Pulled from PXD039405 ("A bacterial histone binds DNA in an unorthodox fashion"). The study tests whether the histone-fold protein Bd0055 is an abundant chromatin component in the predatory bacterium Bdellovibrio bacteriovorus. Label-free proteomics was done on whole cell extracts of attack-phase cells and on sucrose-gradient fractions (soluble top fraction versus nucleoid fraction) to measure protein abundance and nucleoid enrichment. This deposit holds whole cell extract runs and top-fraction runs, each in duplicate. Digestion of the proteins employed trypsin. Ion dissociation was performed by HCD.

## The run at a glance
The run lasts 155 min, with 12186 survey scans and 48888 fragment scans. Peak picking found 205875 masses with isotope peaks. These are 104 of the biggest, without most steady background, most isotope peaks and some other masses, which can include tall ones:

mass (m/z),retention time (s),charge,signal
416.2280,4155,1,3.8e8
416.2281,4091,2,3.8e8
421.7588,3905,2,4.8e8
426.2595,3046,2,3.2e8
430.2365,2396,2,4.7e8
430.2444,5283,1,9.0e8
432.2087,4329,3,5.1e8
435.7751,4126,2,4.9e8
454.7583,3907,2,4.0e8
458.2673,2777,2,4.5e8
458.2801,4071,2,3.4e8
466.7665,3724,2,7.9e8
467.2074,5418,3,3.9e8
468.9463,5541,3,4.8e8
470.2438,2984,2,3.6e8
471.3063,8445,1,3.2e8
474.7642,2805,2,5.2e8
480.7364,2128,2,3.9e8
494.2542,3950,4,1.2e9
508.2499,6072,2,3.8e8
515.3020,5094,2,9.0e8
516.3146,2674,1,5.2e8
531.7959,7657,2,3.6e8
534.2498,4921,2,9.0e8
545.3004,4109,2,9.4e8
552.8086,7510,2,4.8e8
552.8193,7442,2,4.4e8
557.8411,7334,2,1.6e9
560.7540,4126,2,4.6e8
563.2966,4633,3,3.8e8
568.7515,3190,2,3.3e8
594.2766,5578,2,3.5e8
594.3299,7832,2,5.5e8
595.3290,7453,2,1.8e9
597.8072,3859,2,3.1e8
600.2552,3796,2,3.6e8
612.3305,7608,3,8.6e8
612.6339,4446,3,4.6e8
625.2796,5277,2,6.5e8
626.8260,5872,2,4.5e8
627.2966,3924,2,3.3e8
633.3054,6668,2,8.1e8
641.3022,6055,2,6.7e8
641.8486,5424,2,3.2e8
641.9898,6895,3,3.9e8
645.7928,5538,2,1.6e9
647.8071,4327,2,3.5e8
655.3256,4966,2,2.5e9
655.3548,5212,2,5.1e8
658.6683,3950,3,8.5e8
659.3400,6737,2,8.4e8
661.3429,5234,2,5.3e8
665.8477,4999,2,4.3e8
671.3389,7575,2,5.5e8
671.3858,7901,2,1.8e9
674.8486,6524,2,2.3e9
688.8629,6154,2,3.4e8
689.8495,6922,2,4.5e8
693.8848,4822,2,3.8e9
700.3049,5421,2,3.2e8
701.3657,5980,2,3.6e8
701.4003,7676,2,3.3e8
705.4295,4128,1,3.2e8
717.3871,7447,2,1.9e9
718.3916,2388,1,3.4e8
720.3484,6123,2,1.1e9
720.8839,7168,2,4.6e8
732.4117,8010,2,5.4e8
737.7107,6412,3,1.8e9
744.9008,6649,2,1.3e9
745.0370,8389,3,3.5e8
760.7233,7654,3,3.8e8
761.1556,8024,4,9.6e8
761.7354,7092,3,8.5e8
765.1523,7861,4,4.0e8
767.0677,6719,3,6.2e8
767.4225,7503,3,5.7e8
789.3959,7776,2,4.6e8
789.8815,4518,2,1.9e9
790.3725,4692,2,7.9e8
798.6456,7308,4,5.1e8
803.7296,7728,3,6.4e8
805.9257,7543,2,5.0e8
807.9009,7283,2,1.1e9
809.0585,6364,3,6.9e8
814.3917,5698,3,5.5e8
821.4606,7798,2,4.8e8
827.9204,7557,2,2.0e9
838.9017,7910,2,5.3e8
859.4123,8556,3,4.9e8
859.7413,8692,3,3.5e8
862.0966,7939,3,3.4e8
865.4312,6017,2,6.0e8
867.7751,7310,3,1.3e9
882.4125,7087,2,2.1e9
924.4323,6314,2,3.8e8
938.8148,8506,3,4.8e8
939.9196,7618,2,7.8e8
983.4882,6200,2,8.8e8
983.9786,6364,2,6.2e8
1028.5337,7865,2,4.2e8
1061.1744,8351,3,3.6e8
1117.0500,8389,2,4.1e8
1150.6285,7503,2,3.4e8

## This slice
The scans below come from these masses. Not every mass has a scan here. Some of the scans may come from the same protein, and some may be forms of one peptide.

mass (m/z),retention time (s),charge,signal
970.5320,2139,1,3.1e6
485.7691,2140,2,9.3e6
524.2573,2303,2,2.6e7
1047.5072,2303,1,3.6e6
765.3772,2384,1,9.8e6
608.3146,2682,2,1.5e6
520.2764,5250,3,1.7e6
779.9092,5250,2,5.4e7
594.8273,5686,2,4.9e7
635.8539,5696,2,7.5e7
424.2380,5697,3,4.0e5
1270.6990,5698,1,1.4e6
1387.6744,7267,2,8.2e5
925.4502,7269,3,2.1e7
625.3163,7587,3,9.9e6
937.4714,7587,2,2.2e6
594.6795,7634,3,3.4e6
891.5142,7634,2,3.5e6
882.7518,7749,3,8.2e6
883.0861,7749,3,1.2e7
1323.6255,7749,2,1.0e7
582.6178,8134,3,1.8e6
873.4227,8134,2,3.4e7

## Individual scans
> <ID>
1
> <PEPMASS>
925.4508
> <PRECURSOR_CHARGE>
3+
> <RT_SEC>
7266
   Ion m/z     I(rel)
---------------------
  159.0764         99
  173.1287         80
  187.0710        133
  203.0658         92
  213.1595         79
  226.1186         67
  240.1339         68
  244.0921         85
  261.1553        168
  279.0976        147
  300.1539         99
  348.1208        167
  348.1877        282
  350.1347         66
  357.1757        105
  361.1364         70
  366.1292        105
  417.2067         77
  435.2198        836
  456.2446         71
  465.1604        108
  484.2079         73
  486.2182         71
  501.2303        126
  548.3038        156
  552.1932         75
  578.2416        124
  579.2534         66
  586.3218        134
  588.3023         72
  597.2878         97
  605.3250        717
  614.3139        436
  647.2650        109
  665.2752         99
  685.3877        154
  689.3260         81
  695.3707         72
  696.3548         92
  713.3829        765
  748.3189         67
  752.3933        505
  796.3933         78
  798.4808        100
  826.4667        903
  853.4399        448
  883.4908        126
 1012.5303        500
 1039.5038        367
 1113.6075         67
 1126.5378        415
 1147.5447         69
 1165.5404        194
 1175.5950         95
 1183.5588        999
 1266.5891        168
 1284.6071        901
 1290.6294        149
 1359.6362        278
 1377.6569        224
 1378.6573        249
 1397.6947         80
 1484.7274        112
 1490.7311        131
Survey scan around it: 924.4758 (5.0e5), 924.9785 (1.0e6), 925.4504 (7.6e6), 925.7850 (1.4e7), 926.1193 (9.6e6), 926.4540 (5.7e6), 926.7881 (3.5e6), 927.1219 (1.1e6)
Leading candidate: KENEIVIGEYDSLTGSDATFGLSSNK [0.99]
Protein: Branched-chain amino acid ABC transporter, amino acid-binding protein (Bd3385, Q6MHZ9)
Fragment ions: 261.1553 y2; 348.1877 y3; 435.2198 y4; 548.3038 y5; 605.3250 y6; 752.3933 y7; 853.4399 y8; 1039.5038 y10; 1126.5378 y11; 1183.5588 y12; 1284.6071 y13; 1397.6947 y14; 1484.7274 y15; 501.2303 b4; 614.3139 b5; 713.3829 b6; 826.4667 b7; 883.4908 b8; 1012.5303 b9; 1175.5950 b10; 588.3023 b10²⁺; 1290.6294 b11; 1377.6569 b12; 689.3260 b12²⁺; 1490.7311 b13; 796.3933 b14²⁺; 417.2067 y4-H2O; 1165.5404 y12-H2O; 1266.5891 y13-H2O; 240.1339 b2-H2O; 484.2079 b4-NH3; 597.2878 b5-NH3; 695.3707 b6-H2O; 696.3548 b6-NH3; 1359.6362 b12-H2O; 586.3218 a5; 685.3877 a6; 159.0764 internal-TG; 187.0710 internal-GE; 203.0658 internal-DS; 213.1595 internal-IV; 244.0921 internal-EN; 279.0976 internal-YD; 300.1539 internal-IGE; 348.1208 internal-YDS-H2O; 350.1347 internal-GEY; 357.1757 internal-NEI; 361.1364 internal-TGSD; 366.1292 internal-YDS; 456.2446 internal-NEIV; 465.1604 internal-GEYD; 486.2182 internal-ENEI; 1378.6573 b12 isotope

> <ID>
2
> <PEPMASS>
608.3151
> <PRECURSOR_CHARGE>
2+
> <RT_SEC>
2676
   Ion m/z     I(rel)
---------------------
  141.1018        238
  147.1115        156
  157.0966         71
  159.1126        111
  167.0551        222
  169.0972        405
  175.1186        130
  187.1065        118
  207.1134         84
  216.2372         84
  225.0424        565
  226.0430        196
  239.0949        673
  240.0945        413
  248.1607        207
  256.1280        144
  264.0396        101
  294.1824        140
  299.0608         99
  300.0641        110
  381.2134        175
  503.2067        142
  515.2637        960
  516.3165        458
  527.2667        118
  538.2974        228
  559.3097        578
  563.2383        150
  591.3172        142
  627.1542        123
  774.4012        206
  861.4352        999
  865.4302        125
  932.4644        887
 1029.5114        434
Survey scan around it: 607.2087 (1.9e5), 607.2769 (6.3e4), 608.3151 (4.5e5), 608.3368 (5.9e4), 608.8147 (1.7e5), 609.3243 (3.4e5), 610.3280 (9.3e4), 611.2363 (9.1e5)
Leading candidate: VSPASTNPDVTK [0.99]
Protein: Branched-chain amino acid ABC transporter, amino acid-binding protein (Bd3385, Q6MHZ9)
Fragment ions: 147.1115 y1; 248.1607 y2; 559.3097 y5; 774.4012 y7; 861.4352 y8; 932.4644 y9; 1029.5114 y10; 515.2637 y10²⁺; 187.1065 b2; 169.0972 b2-H2O; 159.1126 a2; 256.1280 internal-SPA

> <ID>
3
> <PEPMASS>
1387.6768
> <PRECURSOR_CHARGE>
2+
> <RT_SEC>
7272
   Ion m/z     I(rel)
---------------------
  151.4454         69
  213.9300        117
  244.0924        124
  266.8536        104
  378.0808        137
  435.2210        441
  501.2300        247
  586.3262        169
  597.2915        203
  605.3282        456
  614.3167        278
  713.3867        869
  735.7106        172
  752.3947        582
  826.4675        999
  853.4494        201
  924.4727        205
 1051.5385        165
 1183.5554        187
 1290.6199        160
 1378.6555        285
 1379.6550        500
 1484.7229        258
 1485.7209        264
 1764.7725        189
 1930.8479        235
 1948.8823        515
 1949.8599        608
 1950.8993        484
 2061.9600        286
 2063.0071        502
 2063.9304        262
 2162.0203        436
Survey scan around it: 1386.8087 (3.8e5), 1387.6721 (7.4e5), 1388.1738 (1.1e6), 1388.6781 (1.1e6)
The same neutral mass as scan 1, in a different charge state and at about the same time. The peaks in common include scan 1's b7, b11, y4, y6, y7, y8, y12 and y15.
Leading candidate: KENEIVIGEYDSLTGSDATFGLSSNK [0.90]
Protein: Branched-chain amino acid ABC transporter, amino acid-binding protein (Bd3385, Q6MHZ9)
Fragment ions: 435.2210 y4; 605.3282 y6; 752.3947 y7; 853.4494 y8; 924.4727 y9; 1183.5554 y12; 1484.7229 y15; 1948.8823 y19; 2061.9600 y20; 501.2300 b4; 614.3167 b5; 713.3867 b6; 826.4675 b7; 1290.6199 b11; 1930.8479 y19-H2O; 597.2915 b5-NH3; 1378.6555 precursor-H2O²⁺; 244.0924 internal-EN; 1485.7209 y15 isotope

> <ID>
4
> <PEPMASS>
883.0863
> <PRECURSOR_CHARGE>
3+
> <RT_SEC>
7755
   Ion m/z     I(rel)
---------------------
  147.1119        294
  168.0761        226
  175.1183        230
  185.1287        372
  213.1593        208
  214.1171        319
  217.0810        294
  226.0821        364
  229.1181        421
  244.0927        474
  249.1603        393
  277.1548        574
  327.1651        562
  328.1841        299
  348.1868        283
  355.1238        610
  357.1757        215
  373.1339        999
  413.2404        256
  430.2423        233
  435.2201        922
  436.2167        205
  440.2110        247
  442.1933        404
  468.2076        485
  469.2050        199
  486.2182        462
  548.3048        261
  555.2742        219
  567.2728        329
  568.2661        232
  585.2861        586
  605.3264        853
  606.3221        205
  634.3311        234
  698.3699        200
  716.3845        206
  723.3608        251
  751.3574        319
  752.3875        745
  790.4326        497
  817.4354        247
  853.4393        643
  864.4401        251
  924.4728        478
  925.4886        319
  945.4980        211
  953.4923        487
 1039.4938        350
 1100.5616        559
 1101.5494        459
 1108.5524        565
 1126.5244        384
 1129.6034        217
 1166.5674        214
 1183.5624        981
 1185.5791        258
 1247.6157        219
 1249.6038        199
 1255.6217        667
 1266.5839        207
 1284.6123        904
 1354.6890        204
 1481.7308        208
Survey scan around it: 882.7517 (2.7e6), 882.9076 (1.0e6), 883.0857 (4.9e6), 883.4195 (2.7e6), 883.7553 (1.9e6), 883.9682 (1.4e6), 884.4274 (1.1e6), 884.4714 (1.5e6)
Leading candidate: ENEIVIGEYDSLTGSDATFGLSSNK selected as M+1 [0.99]
Protein: Branched-chain amino acid ABC transporter, amino acid-binding protein (Bd3385, Q6MHZ9)
Fragment ions: 147.1119 y1; 348.1868 y3; 435.2201 y4; 548.3048 y5; 605.3264 y6; 752.3875 y7; 853.4393 y8; 924.4728 y9; 1039.4938 y10; 1126.5244 y11; 1183.5624 y12; 1284.6123 y13; 244.0927 b2; 373.1339 b3; 486.2182 b4; 585.2861 b5; 698.3699 b6; 1266.5839 y13-H2O; 226.0821 b2-H2O; 355.1238 b3-H2O; 468.2076 b4-H2O; 567.2728 b5-H2O; 568.2661 b5-NH3; 213.1593 internal-IV; 357.1757 internal-NEI

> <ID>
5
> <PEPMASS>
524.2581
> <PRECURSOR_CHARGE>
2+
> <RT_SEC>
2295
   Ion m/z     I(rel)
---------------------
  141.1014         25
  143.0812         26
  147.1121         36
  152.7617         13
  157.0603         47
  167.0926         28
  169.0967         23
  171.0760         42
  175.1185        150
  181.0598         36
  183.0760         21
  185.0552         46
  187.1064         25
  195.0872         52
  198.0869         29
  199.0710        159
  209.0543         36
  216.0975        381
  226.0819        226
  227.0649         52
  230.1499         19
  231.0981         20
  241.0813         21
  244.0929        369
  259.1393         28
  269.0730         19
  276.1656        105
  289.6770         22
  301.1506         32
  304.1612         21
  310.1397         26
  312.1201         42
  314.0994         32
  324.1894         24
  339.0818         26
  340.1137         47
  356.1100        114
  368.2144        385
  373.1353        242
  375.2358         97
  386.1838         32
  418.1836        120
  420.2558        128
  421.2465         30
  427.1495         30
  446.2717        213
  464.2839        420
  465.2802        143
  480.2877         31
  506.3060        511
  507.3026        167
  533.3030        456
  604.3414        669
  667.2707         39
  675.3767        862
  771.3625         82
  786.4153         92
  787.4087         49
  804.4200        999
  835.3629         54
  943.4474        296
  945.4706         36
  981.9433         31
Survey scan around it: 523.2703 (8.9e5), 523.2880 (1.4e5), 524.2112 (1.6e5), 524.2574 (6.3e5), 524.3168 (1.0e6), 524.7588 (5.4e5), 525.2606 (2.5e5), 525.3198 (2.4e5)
Leading candidate: NEEAASAVTR [0.99]
Protein: Branched-chain amino acid ABC transporter, amino acid-binding protein (Bd3385, Q6MHZ9)
Fragment ions: 175.1185 y1; 276.1656 y2; 375.2358 y3; 446.2717 y4; 533.3030 y5; 604.3414 y6; 675.3767 y7; 804.4200 y8; 244.0929 b2; 373.1353 b3; 259.1393 y2-NH3; 786.4153 y8-H2O; 226.0819 b2-H2O; 227.0649 b2-NH3; 356.1100 b3-NH3; 427.1495 b4-NH3; 216.0975 a2; 143.0812 internal-AA; 301.1506 internal-AASA

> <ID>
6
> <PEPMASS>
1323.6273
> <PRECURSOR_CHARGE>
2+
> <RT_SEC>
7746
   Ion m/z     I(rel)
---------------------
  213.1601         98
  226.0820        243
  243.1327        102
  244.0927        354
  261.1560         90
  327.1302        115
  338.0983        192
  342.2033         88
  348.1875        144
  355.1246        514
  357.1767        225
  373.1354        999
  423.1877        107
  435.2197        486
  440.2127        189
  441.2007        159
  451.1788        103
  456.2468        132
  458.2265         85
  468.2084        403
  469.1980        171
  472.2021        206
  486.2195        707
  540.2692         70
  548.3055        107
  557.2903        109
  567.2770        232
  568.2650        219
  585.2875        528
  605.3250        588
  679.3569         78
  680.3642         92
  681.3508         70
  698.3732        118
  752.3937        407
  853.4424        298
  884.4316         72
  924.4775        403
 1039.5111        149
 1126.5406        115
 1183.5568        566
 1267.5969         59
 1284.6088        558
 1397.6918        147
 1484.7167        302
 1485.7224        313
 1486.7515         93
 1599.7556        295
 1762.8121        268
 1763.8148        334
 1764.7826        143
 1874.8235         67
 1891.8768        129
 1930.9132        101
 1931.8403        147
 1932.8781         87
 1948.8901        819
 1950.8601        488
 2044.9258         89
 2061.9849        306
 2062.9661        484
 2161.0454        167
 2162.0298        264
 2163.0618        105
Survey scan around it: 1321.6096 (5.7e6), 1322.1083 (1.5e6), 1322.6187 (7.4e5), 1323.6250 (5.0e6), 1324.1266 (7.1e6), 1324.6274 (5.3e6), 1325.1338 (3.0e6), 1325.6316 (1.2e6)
Relative to scan 1, this peptide measures about 128.09 Da lighter. The peaks in common include that scan's y7, y8, y10, y11, y12, y13, y14 and y15. Moved by the same mass: scan 1's b4 to 373.1354 (b3 here), b5 to 486.2195 (b4 here), b6 to 585.2875 (b5 here), b7 to 698.3732 (b6 here), b9 to 884.4316 (b8 here).
Leading candidate: ENEIVIGEYDSLTGSDATFGLSSNK [0.99]
Protein: Branched-chain amino acid ABC transporter, amino acid-binding protein (Bd3385, Q6MHZ9)
Fragment ions: 261.1560 y2; 348.1875 y3; 435.2197 y4; 548.3055 y5; 605.3250 y6; 752.3937 y7; 853.4424 y8; 924.4775 y9; 1039.5111 y10; 1126.5406 y11; 1183.5568 y12; 1284.6088 y13; 1397.6918 y14; 1484.7167 y15; 1599.7556 y16; 1762.8121 y17; 1948.8901 y19; 2161.0454 y21; 244.0927 b2; 373.1354 b3; 486.2195 b4; 585.2875 b5; 698.3732 b6; 884.4316 b8; 1874.8235 y18-NH3; 1931.8403 y19-NH3; 2044.9258 y20-NH3; 226.0820 b2-H2O; 355.1246 b3-H2O; 468.2084 b4-H2O; 469.1980 b4-NH3; 567.2770 b5-H2O; 568.2650 b5-NH3; 680.3642 b6-H2O; 681.3508 b6-NH3; 458.2265 a4; 557.2903 a5; 213.1601 internal-IV; 243.1327 internal-EI; 342.2033 internal-EIV; 357.1767 internal-NEI; 456.2468 internal-NEIV; 1485.7224 y15 isotope; 1763.8148 y17 isotope

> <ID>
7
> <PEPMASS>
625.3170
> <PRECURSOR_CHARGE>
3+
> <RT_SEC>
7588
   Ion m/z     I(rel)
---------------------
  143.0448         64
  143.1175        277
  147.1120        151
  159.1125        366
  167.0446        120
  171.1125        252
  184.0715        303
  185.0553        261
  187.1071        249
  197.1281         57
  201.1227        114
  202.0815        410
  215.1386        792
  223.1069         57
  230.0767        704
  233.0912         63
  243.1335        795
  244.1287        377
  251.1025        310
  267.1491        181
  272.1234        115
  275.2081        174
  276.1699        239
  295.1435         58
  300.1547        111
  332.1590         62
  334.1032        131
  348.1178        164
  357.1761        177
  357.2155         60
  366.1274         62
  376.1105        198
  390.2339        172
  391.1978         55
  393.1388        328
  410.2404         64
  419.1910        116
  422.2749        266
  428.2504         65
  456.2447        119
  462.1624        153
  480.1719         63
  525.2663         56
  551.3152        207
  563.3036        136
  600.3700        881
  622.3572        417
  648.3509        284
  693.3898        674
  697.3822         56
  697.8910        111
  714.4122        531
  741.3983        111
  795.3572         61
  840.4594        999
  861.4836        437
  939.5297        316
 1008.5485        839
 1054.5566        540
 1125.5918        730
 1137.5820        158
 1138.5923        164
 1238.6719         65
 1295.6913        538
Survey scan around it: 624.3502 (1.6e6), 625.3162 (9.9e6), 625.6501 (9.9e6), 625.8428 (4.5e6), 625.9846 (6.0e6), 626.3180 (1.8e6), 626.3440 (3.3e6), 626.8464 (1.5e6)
Leading candidate: NDYSVGLADVFAAEFKK [0.99]
Protein: Branched-chain amino acid ABC transporter, amino acid-binding protein (Bd3385, Q6MHZ9)
Fragment ions: 147.1120 y1; 275.2081 y2; 422.2749 y3; 551.3152 y4; 622.3572 y5; 693.3898 y6; 840.4594 y7; 939.5297 y8; 1054.5566 y9; 1125.5918 y10; 563.3036 y10²⁺; 1238.6719 y11; 1295.6913 y12; 648.3509 y12²⁺; 697.8910 y13²⁺; 741.3983 y14²⁺; 230.0767 b2; 393.1388 b3; 480.1719 b4; 376.1105 b3-NH3; 462.1624 b4-H2O; 202.0815 a2; 143.1175 internal-GL-CO; 159.1125 internal-SV-CO; 171.1125 internal-GL; 187.1071 internal-SV; 223.1069 internal-YS-CO; 233.0912 internal-YS-H2O; 244.1287 internal-SVG; 251.1025 internal-YS; 272.1234 internal-AAE; 276.1699 internal-FK; 300.1547 internal-LAD; 348.1178 internal-DYS-H2O; 357.1761 internal-GLAD; 366.1274 internal-DYS; 419.1910 internal-FAAE

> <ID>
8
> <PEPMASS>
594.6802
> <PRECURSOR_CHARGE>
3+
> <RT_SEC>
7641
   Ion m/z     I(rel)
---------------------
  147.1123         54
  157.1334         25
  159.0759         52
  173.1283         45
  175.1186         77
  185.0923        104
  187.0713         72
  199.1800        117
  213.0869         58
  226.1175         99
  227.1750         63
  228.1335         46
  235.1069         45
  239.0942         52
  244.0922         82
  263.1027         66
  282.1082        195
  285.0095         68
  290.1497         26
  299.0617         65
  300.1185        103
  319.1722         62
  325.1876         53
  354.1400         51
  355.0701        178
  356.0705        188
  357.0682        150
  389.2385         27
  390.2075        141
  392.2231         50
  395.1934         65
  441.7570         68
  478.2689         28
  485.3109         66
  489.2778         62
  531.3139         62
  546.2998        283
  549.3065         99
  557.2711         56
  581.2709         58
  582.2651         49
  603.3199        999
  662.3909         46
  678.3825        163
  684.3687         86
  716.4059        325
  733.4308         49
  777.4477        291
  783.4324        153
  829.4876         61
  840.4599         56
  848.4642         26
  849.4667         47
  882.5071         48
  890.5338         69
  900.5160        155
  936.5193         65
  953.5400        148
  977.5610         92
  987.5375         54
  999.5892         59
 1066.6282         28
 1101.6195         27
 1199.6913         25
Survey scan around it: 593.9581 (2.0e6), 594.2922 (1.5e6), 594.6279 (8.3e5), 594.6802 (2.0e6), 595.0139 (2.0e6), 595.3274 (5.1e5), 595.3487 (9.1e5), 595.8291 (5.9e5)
Leading candidate: LITQNNVVAIIGGVASGR [0.99]
Protein: Branched-chain amino acid ABC transporter, amino acid-binding protein (Bd3385, Q6MHZ9)
Fragment ions: 175.1186 y1; 319.1722 y3; 390.2075 y4; 489.2778 y5; 546.2998 y6; 603.3199 y7; 716.4059 y8; 829.4876 y9; 900.5160 y10; 999.5892 y11; 227.1750 b2; 684.3687 b6; 783.4324 b7; 882.5071 b8; 953.5400 b9; 1066.6282 b10; 441.7570 y10-H2O²⁺; 936.5193 b9-NH3; 199.1800 a2; 159.0759 internal-AS; 228.1335 internal-IGG
Further peaks fit a co-eluting peptide: QQNIDFDADALAM[Oxidation]ALK, charge 3, m/z 593.96; its peaks: 147.1123 y1; 478.2689 y4; 549.3065 y5; 662.3909 y6; 733.4308 y7

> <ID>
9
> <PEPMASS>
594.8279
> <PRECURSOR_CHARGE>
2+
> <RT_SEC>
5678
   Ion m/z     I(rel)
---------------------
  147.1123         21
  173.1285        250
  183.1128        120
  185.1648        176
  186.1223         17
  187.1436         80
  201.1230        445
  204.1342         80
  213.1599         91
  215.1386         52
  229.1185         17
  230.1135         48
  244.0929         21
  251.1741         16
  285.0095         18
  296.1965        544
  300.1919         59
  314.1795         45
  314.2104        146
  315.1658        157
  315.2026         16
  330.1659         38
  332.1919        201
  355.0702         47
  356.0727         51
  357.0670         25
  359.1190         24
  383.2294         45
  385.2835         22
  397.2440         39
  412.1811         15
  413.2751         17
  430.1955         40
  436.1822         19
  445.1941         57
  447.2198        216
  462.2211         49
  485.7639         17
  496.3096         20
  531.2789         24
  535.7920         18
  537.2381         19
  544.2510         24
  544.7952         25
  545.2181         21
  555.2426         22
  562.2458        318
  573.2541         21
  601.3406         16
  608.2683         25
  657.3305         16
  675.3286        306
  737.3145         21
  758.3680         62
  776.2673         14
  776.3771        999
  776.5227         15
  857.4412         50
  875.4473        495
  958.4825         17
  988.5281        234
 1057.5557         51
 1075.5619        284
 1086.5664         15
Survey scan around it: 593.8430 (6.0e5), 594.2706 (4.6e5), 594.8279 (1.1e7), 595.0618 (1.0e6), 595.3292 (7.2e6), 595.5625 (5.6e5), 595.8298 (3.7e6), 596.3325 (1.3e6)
Leading candidate: ISLVTLDDQGK [0.99]
Protein: Branched-chain amino acid ABC transporter, amino acid-binding protein (Bd3385, Q6MHZ9)
Fragment ions: 147.1123 y1; 204.1342 y2; 332.1919 y3; 447.2198 y4; 562.2458 y5; 675.3286 y6; 776.3771 y7; 875.4473 y8; 988.5281 y9; 1075.5619 y10; 201.1230 b2; 314.2104 b3; 413.2751 b4; 186.1223 y2-H2O; 314.1795 y3-H2O; 315.1658 y3-NH3; 430.1955 y4-NH3; 545.2181 y5-NH3; 758.3680 y7-H2O; 857.4412 y8-H2O; 485.7639 y9-H2O²⁺; 1057.5557 y10-H2O; 183.1128 b2-H2O; 296.1965 b3-H2O; 496.3096 b5-H2O; 173.1285 a2; 385.2835 a4; 185.1648 internal-LV-CO; 187.1436 internal-TL-CO; 213.1599 internal-LV; 215.1386 internal-TL; 229.1185 internal-LD; 244.0929 internal-DQ; 300.1919 internal-SLV; 330.1659 internal-TLD; 359.1190 internal-DDQ; 445.1941 internal-TLDD

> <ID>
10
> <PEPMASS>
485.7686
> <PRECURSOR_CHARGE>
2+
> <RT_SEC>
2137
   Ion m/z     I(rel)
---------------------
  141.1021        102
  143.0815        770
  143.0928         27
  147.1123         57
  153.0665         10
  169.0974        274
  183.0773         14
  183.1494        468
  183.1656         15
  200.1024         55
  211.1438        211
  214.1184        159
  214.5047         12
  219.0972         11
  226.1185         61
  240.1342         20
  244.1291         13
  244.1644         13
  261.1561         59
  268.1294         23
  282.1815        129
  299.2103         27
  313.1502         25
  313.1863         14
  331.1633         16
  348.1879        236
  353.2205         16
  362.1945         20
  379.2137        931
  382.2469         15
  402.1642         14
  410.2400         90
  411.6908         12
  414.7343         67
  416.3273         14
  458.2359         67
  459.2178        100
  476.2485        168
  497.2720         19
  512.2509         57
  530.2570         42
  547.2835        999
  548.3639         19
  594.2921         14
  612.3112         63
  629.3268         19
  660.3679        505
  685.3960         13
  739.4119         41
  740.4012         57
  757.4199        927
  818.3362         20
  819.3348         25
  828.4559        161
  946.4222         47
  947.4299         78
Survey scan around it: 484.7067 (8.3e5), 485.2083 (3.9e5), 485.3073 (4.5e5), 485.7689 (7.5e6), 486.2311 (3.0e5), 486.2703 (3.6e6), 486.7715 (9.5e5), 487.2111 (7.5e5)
Leading candidate: AAAPIAQSNK [0.99]
Protein: Branched-chain amino acid ABC transporter, amino acid-binding protein (Bd3385, Q6MHZ9)
Fragment ions: 147.1123 y1; 261.1561 y2; 348.1879 y3; 476.2485 y4; 547.2835 y5; 660.3679 y6; 757.4199 y7; 379.2137 y7²⁺; 828.4559 y8; 414.7343 y8²⁺; 143.0815 b2; 214.1184 b3; 244.1291 y2-NH3; 331.1633 y3-NH3; 458.2359 y4-H2O; 459.2178 y4-NH3; 530.2570 y5-NH3; 739.4119 y7-H2O; 740.4012 y7-NH3; 141.1021 internal-AP-CO; 169.0974 internal-AP; 183.1494 internal-PI-CO; 200.1024 internal-AQ; 211.1438 internal-PI; 240.1342 internal-AAP; 282.1815 internal-API; 313.1863 internal-IAQ; 353.2205 internal-AAPI; 410.2400 internal-PIAQ; 497.2720 internal-PIAQS

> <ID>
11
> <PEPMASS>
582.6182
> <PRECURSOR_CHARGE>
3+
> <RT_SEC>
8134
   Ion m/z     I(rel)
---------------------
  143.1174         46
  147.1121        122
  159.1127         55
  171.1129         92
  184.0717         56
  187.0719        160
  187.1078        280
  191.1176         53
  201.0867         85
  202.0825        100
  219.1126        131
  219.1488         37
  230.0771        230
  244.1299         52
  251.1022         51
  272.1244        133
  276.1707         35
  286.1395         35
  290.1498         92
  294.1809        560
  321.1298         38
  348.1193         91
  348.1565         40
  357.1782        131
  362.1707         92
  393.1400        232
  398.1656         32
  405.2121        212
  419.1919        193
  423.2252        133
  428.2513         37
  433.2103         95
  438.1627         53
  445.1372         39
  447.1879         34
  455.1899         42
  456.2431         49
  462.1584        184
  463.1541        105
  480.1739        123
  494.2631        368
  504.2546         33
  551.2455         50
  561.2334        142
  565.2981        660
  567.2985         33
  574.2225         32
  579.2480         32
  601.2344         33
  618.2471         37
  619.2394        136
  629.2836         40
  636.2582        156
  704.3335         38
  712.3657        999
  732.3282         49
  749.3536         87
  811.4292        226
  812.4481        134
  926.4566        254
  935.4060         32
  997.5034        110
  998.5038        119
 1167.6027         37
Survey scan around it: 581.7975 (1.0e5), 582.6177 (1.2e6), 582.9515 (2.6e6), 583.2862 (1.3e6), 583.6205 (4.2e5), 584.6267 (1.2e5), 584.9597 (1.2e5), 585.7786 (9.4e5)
Relative to scan 7, the neutral mass is about 128.10 Da lighter. The peaks in common include that scan's b2, b3, b4 and y1. Shifted by that mass: scan 7's y3 to 294.1809 (y2 here), y4 to 423.2252 (y3 here), y5 to 494.2631 (y4 here), y6 to 565.2981 (y5 here), y7 to 712.3657 (y6 here).
Leading candidate: NDYSVGLADVFAAEFK [0.99]
Protein: Branched-chain amino acid ABC transporter, amino acid-binding protein (Bd3385, Q6MHZ9)
Fragment ions: 147.1121 y1; 294.1809 y2; 423.2252 y3; 494.2631 y4; 565.2981 y5; 712.3657 y6; 811.4292 y7; 926.4566 y8; 997.5034 y9; 1167.6027 y11; 230.0771 b2; 393.1400 b3; 480.1739 b4; 579.2480 b5; 636.2582 b6; 749.3536 b7; 935.4060 b9; 276.1707 y2-H2O; 405.2121 y3-H2O; 462.1584 b4-H2O; 463.1541 b4-NH3; 561.2334 b5-H2O; 618.2471 b6-H2O; 619.2394 b6-NH3; 732.3282 b7-NH3; 202.0825 a2; 551.2455 a5; 143.1174 internal-GL-CO; 159.1127 internal-SV-CO; 171.1129 internal-GL; 187.0719 internal-AD; 187.1078 internal-SV; 191.1176 internal-FA-CO; 201.0867 internal-AE; 219.1126 internal-FA; 244.1299 internal-SVG; 251.1022 internal-YS; 272.1244 internal-AAE; 286.1395 internal-ADV; 290.1498 internal-FAA; 348.1565 internal-AEF; 357.1782 internal-GLAD; 362.1707 internal-DVF; 419.1919 internal-FAAE; 433.2103 internal-ADVF; 998.5038 y9 isotope

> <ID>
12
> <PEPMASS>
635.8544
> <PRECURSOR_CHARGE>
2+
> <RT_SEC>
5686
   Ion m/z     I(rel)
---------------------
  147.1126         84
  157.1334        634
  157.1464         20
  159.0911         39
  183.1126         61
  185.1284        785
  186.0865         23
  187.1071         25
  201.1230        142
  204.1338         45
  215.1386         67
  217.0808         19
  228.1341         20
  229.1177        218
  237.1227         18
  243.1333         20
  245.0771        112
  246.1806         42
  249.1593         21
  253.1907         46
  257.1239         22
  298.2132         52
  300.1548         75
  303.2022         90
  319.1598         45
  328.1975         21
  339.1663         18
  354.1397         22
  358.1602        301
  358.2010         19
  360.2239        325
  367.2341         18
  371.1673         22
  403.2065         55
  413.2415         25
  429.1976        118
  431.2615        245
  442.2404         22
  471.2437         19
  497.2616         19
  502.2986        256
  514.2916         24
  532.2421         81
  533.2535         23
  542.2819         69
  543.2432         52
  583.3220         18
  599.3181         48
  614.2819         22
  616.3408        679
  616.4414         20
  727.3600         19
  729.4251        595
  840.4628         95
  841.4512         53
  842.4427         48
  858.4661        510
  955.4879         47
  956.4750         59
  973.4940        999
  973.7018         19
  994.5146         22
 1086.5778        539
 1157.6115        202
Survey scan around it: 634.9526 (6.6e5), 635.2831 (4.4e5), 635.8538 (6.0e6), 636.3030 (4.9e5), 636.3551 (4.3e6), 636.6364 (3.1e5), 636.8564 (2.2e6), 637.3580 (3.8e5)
Leading candidate: LALDEINAAGGVK [0.99]
Protein: Branched-chain amino acid ABC transporter, amino acid-binding protein (Bd3385, Q6MHZ9)
Fragment ions: 147.1126 y1; 246.1806 y2; 303.2022 y3; 360.2239 y4; 431.2615 y5; 502.2986 y6; 616.3408 y7; 729.4251 y8; 858.4661 y9; 973.4940 y10; 1086.5778 y11; 1157.6115 y12; 185.1284 b2; 298.2132 b3; 413.2415 b4; 542.2819 b5; 599.3181 y7-NH3; 955.4879 y10-H2O; 956.4750 y10-NH3; 157.1334 a2; 186.0865 internal-NA; 201.1230 internal-LD-CO; 215.1386 internal-EI-CO; 217.0808 internal-DE-CO; 228.1341 internal-IN; 229.1177 internal-LD; 243.1333 internal-EI; 245.0771 internal-DE; 257.1239 internal-NAA; 300.1548 internal-ALD; 358.1602 internal-LDE; 429.1976 internal-ALDE; 471.2437 internal-LDEI

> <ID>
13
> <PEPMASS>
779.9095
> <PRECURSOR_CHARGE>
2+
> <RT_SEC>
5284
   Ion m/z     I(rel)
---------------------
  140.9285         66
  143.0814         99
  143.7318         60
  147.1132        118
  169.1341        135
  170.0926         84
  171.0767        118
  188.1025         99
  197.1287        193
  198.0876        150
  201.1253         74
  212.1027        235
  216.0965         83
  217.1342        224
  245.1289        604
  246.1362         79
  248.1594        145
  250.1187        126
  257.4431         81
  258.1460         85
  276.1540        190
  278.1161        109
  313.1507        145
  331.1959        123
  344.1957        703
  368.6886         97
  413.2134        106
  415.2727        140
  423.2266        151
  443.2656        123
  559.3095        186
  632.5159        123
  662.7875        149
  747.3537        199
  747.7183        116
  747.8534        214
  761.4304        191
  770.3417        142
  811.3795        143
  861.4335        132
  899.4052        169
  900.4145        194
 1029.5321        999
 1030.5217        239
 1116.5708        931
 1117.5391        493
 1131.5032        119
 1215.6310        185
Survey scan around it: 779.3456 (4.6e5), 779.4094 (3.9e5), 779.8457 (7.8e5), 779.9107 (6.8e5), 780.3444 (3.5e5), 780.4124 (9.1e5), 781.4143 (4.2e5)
Relative to scan 2, the neutral mass is about 343.19 Da heavier. The peaks in common include that scan's y1, y2, y5, y8 and y10.
Leading candidate: VPFVSPASTNPDVTK [0.99]
Protein: Branched-chain amino acid ABC transporter, amino acid-binding protein (Bd3385, Q6MHZ9)
Fragment ions: 147.1132 y1; 248.1594 y2; 559.3095 y5; 861.4335 y8; 1029.5321 y10; 1116.5708 y11; 1215.6310 y12; 197.1287 b2; 344.1957 b3; 443.2656 b4; 169.1341 a2; 415.2727 a4; 313.1507 internal-TNP

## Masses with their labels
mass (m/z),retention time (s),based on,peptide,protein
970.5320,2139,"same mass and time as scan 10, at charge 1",AAAPIAQSNK,"Branched-chain amino acid ABC transporter, amino acid-binding protein (Q6MHZ9)"
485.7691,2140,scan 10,AAAPIAQSNK,"Branched-chain amino acid ABC transporter, amino acid-binding protein (Q6MHZ9)"
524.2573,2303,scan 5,NEEAASAVTR,"Branched-chain amino acid ABC transporter, amino acid-binding protein (Q6MHZ9)"
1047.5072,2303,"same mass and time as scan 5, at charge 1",NEEAASAVTR,"Branched-chain amino acid ABC transporter, amino acid-binding protein (Q6MHZ9)"
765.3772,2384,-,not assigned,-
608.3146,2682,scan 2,VSPASTNPDVTK,"Branched-chain amino acid ABC transporter, amino acid-binding protein (Q6MHZ9)"
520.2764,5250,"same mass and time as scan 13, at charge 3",VPFVSPASTNPDVTK,"Branched-chain amino acid ABC transporter, amino acid-binding protein (Q6MHZ9)"
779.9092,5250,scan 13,VPFVSPASTNPDVTK,"Branched-chain amino acid ABC transporter, amino acid-binding protein (Q6MHZ9)"
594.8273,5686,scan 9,ISLVTLDDQGK,"Branched-chain amino acid ABC transporter, amino acid-binding protein (Q6MHZ9)"
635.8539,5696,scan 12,LALDEINAAGGVK,"Branched-chain amino acid ABC transporter, amino acid-binding protein (Q6MHZ9)"
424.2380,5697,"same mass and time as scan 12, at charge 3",LALDEINAAGGVK,"Branched-chain amino acid ABC transporter, amino acid-binding protein (Q6MHZ9)"
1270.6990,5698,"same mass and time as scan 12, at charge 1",LALDEINAAGGVK,"Branched-chain amino acid ABC transporter, amino acid-binding protein (Q6MHZ9)"
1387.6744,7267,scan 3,KENEIVIGEYDSLTGSDATFGLSSNK,"Branched-chain amino acid ABC transporter, amino acid-binding protein (Q6MHZ9)"
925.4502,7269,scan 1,KENEIVIGEYDSLTGSDATFGLSSNK,"Branched-chain amino acid ABC transporter, amino acid-binding protein (Q6MHZ9)"
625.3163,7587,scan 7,NDYSVGLADVFAAEFKK,"Branched-chain amino acid ABC transporter, amino acid-binding protein (Q6MHZ9)"
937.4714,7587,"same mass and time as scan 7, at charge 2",NDYSVGLADVFAAEFKK,"Branched-chain amino acid ABC transporter, amino acid-binding protein (Q6MHZ9)"
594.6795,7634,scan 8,LITQNNVVAIIGGVASGR,"Branched-chain amino acid ABC transporter, amino acid-binding protein (Q6MHZ9)"
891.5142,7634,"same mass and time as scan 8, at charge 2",LITQNNVVAIIGGVASGR,"Branched-chain amino acid ABC transporter, amino acid-binding protein (Q6MHZ9)"
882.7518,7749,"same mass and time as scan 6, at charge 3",ENEIVIGEYDSLTGSDATFGLSSNK,"Branched-chain amino acid ABC transporter, amino acid-binding protein (Q6MHZ9)"
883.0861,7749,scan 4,ENEIVIGEYDSLTGSDATFGLSSNK selected as M+1,"Branched-chain amino acid ABC transporter, amino acid-binding protein (Q6MHZ9)"
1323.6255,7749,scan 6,ENEIVIGEYDSLTGSDATFGLSSNK,"Branched-chain amino acid ABC transporter, amino acid-binding protein (Q6MHZ9)"
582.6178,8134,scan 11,NDYSVGLADVFAAEFK,"Branched-chain amino acid ABC transporter, amino acid-binding protein (Q6MHZ9)"
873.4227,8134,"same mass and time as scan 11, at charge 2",NDYSVGLADVFAAEFK,"Branched-chain amino acid ABC transporter, amino acid-binding protein (Q6MHZ9)"

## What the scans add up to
- Scans 1, 2, 3, 4, 5, 6, 7, 8, 9, 10, 11, 12 and 13: 11 peptides of Branched-chain amino acid ABC transporter, amino acid-binding protein (Bd3385, Q6MHZ9). These scans cover residues 21-46, 50-62, 66-104, 107-131 and 171-187 of its 373 residues.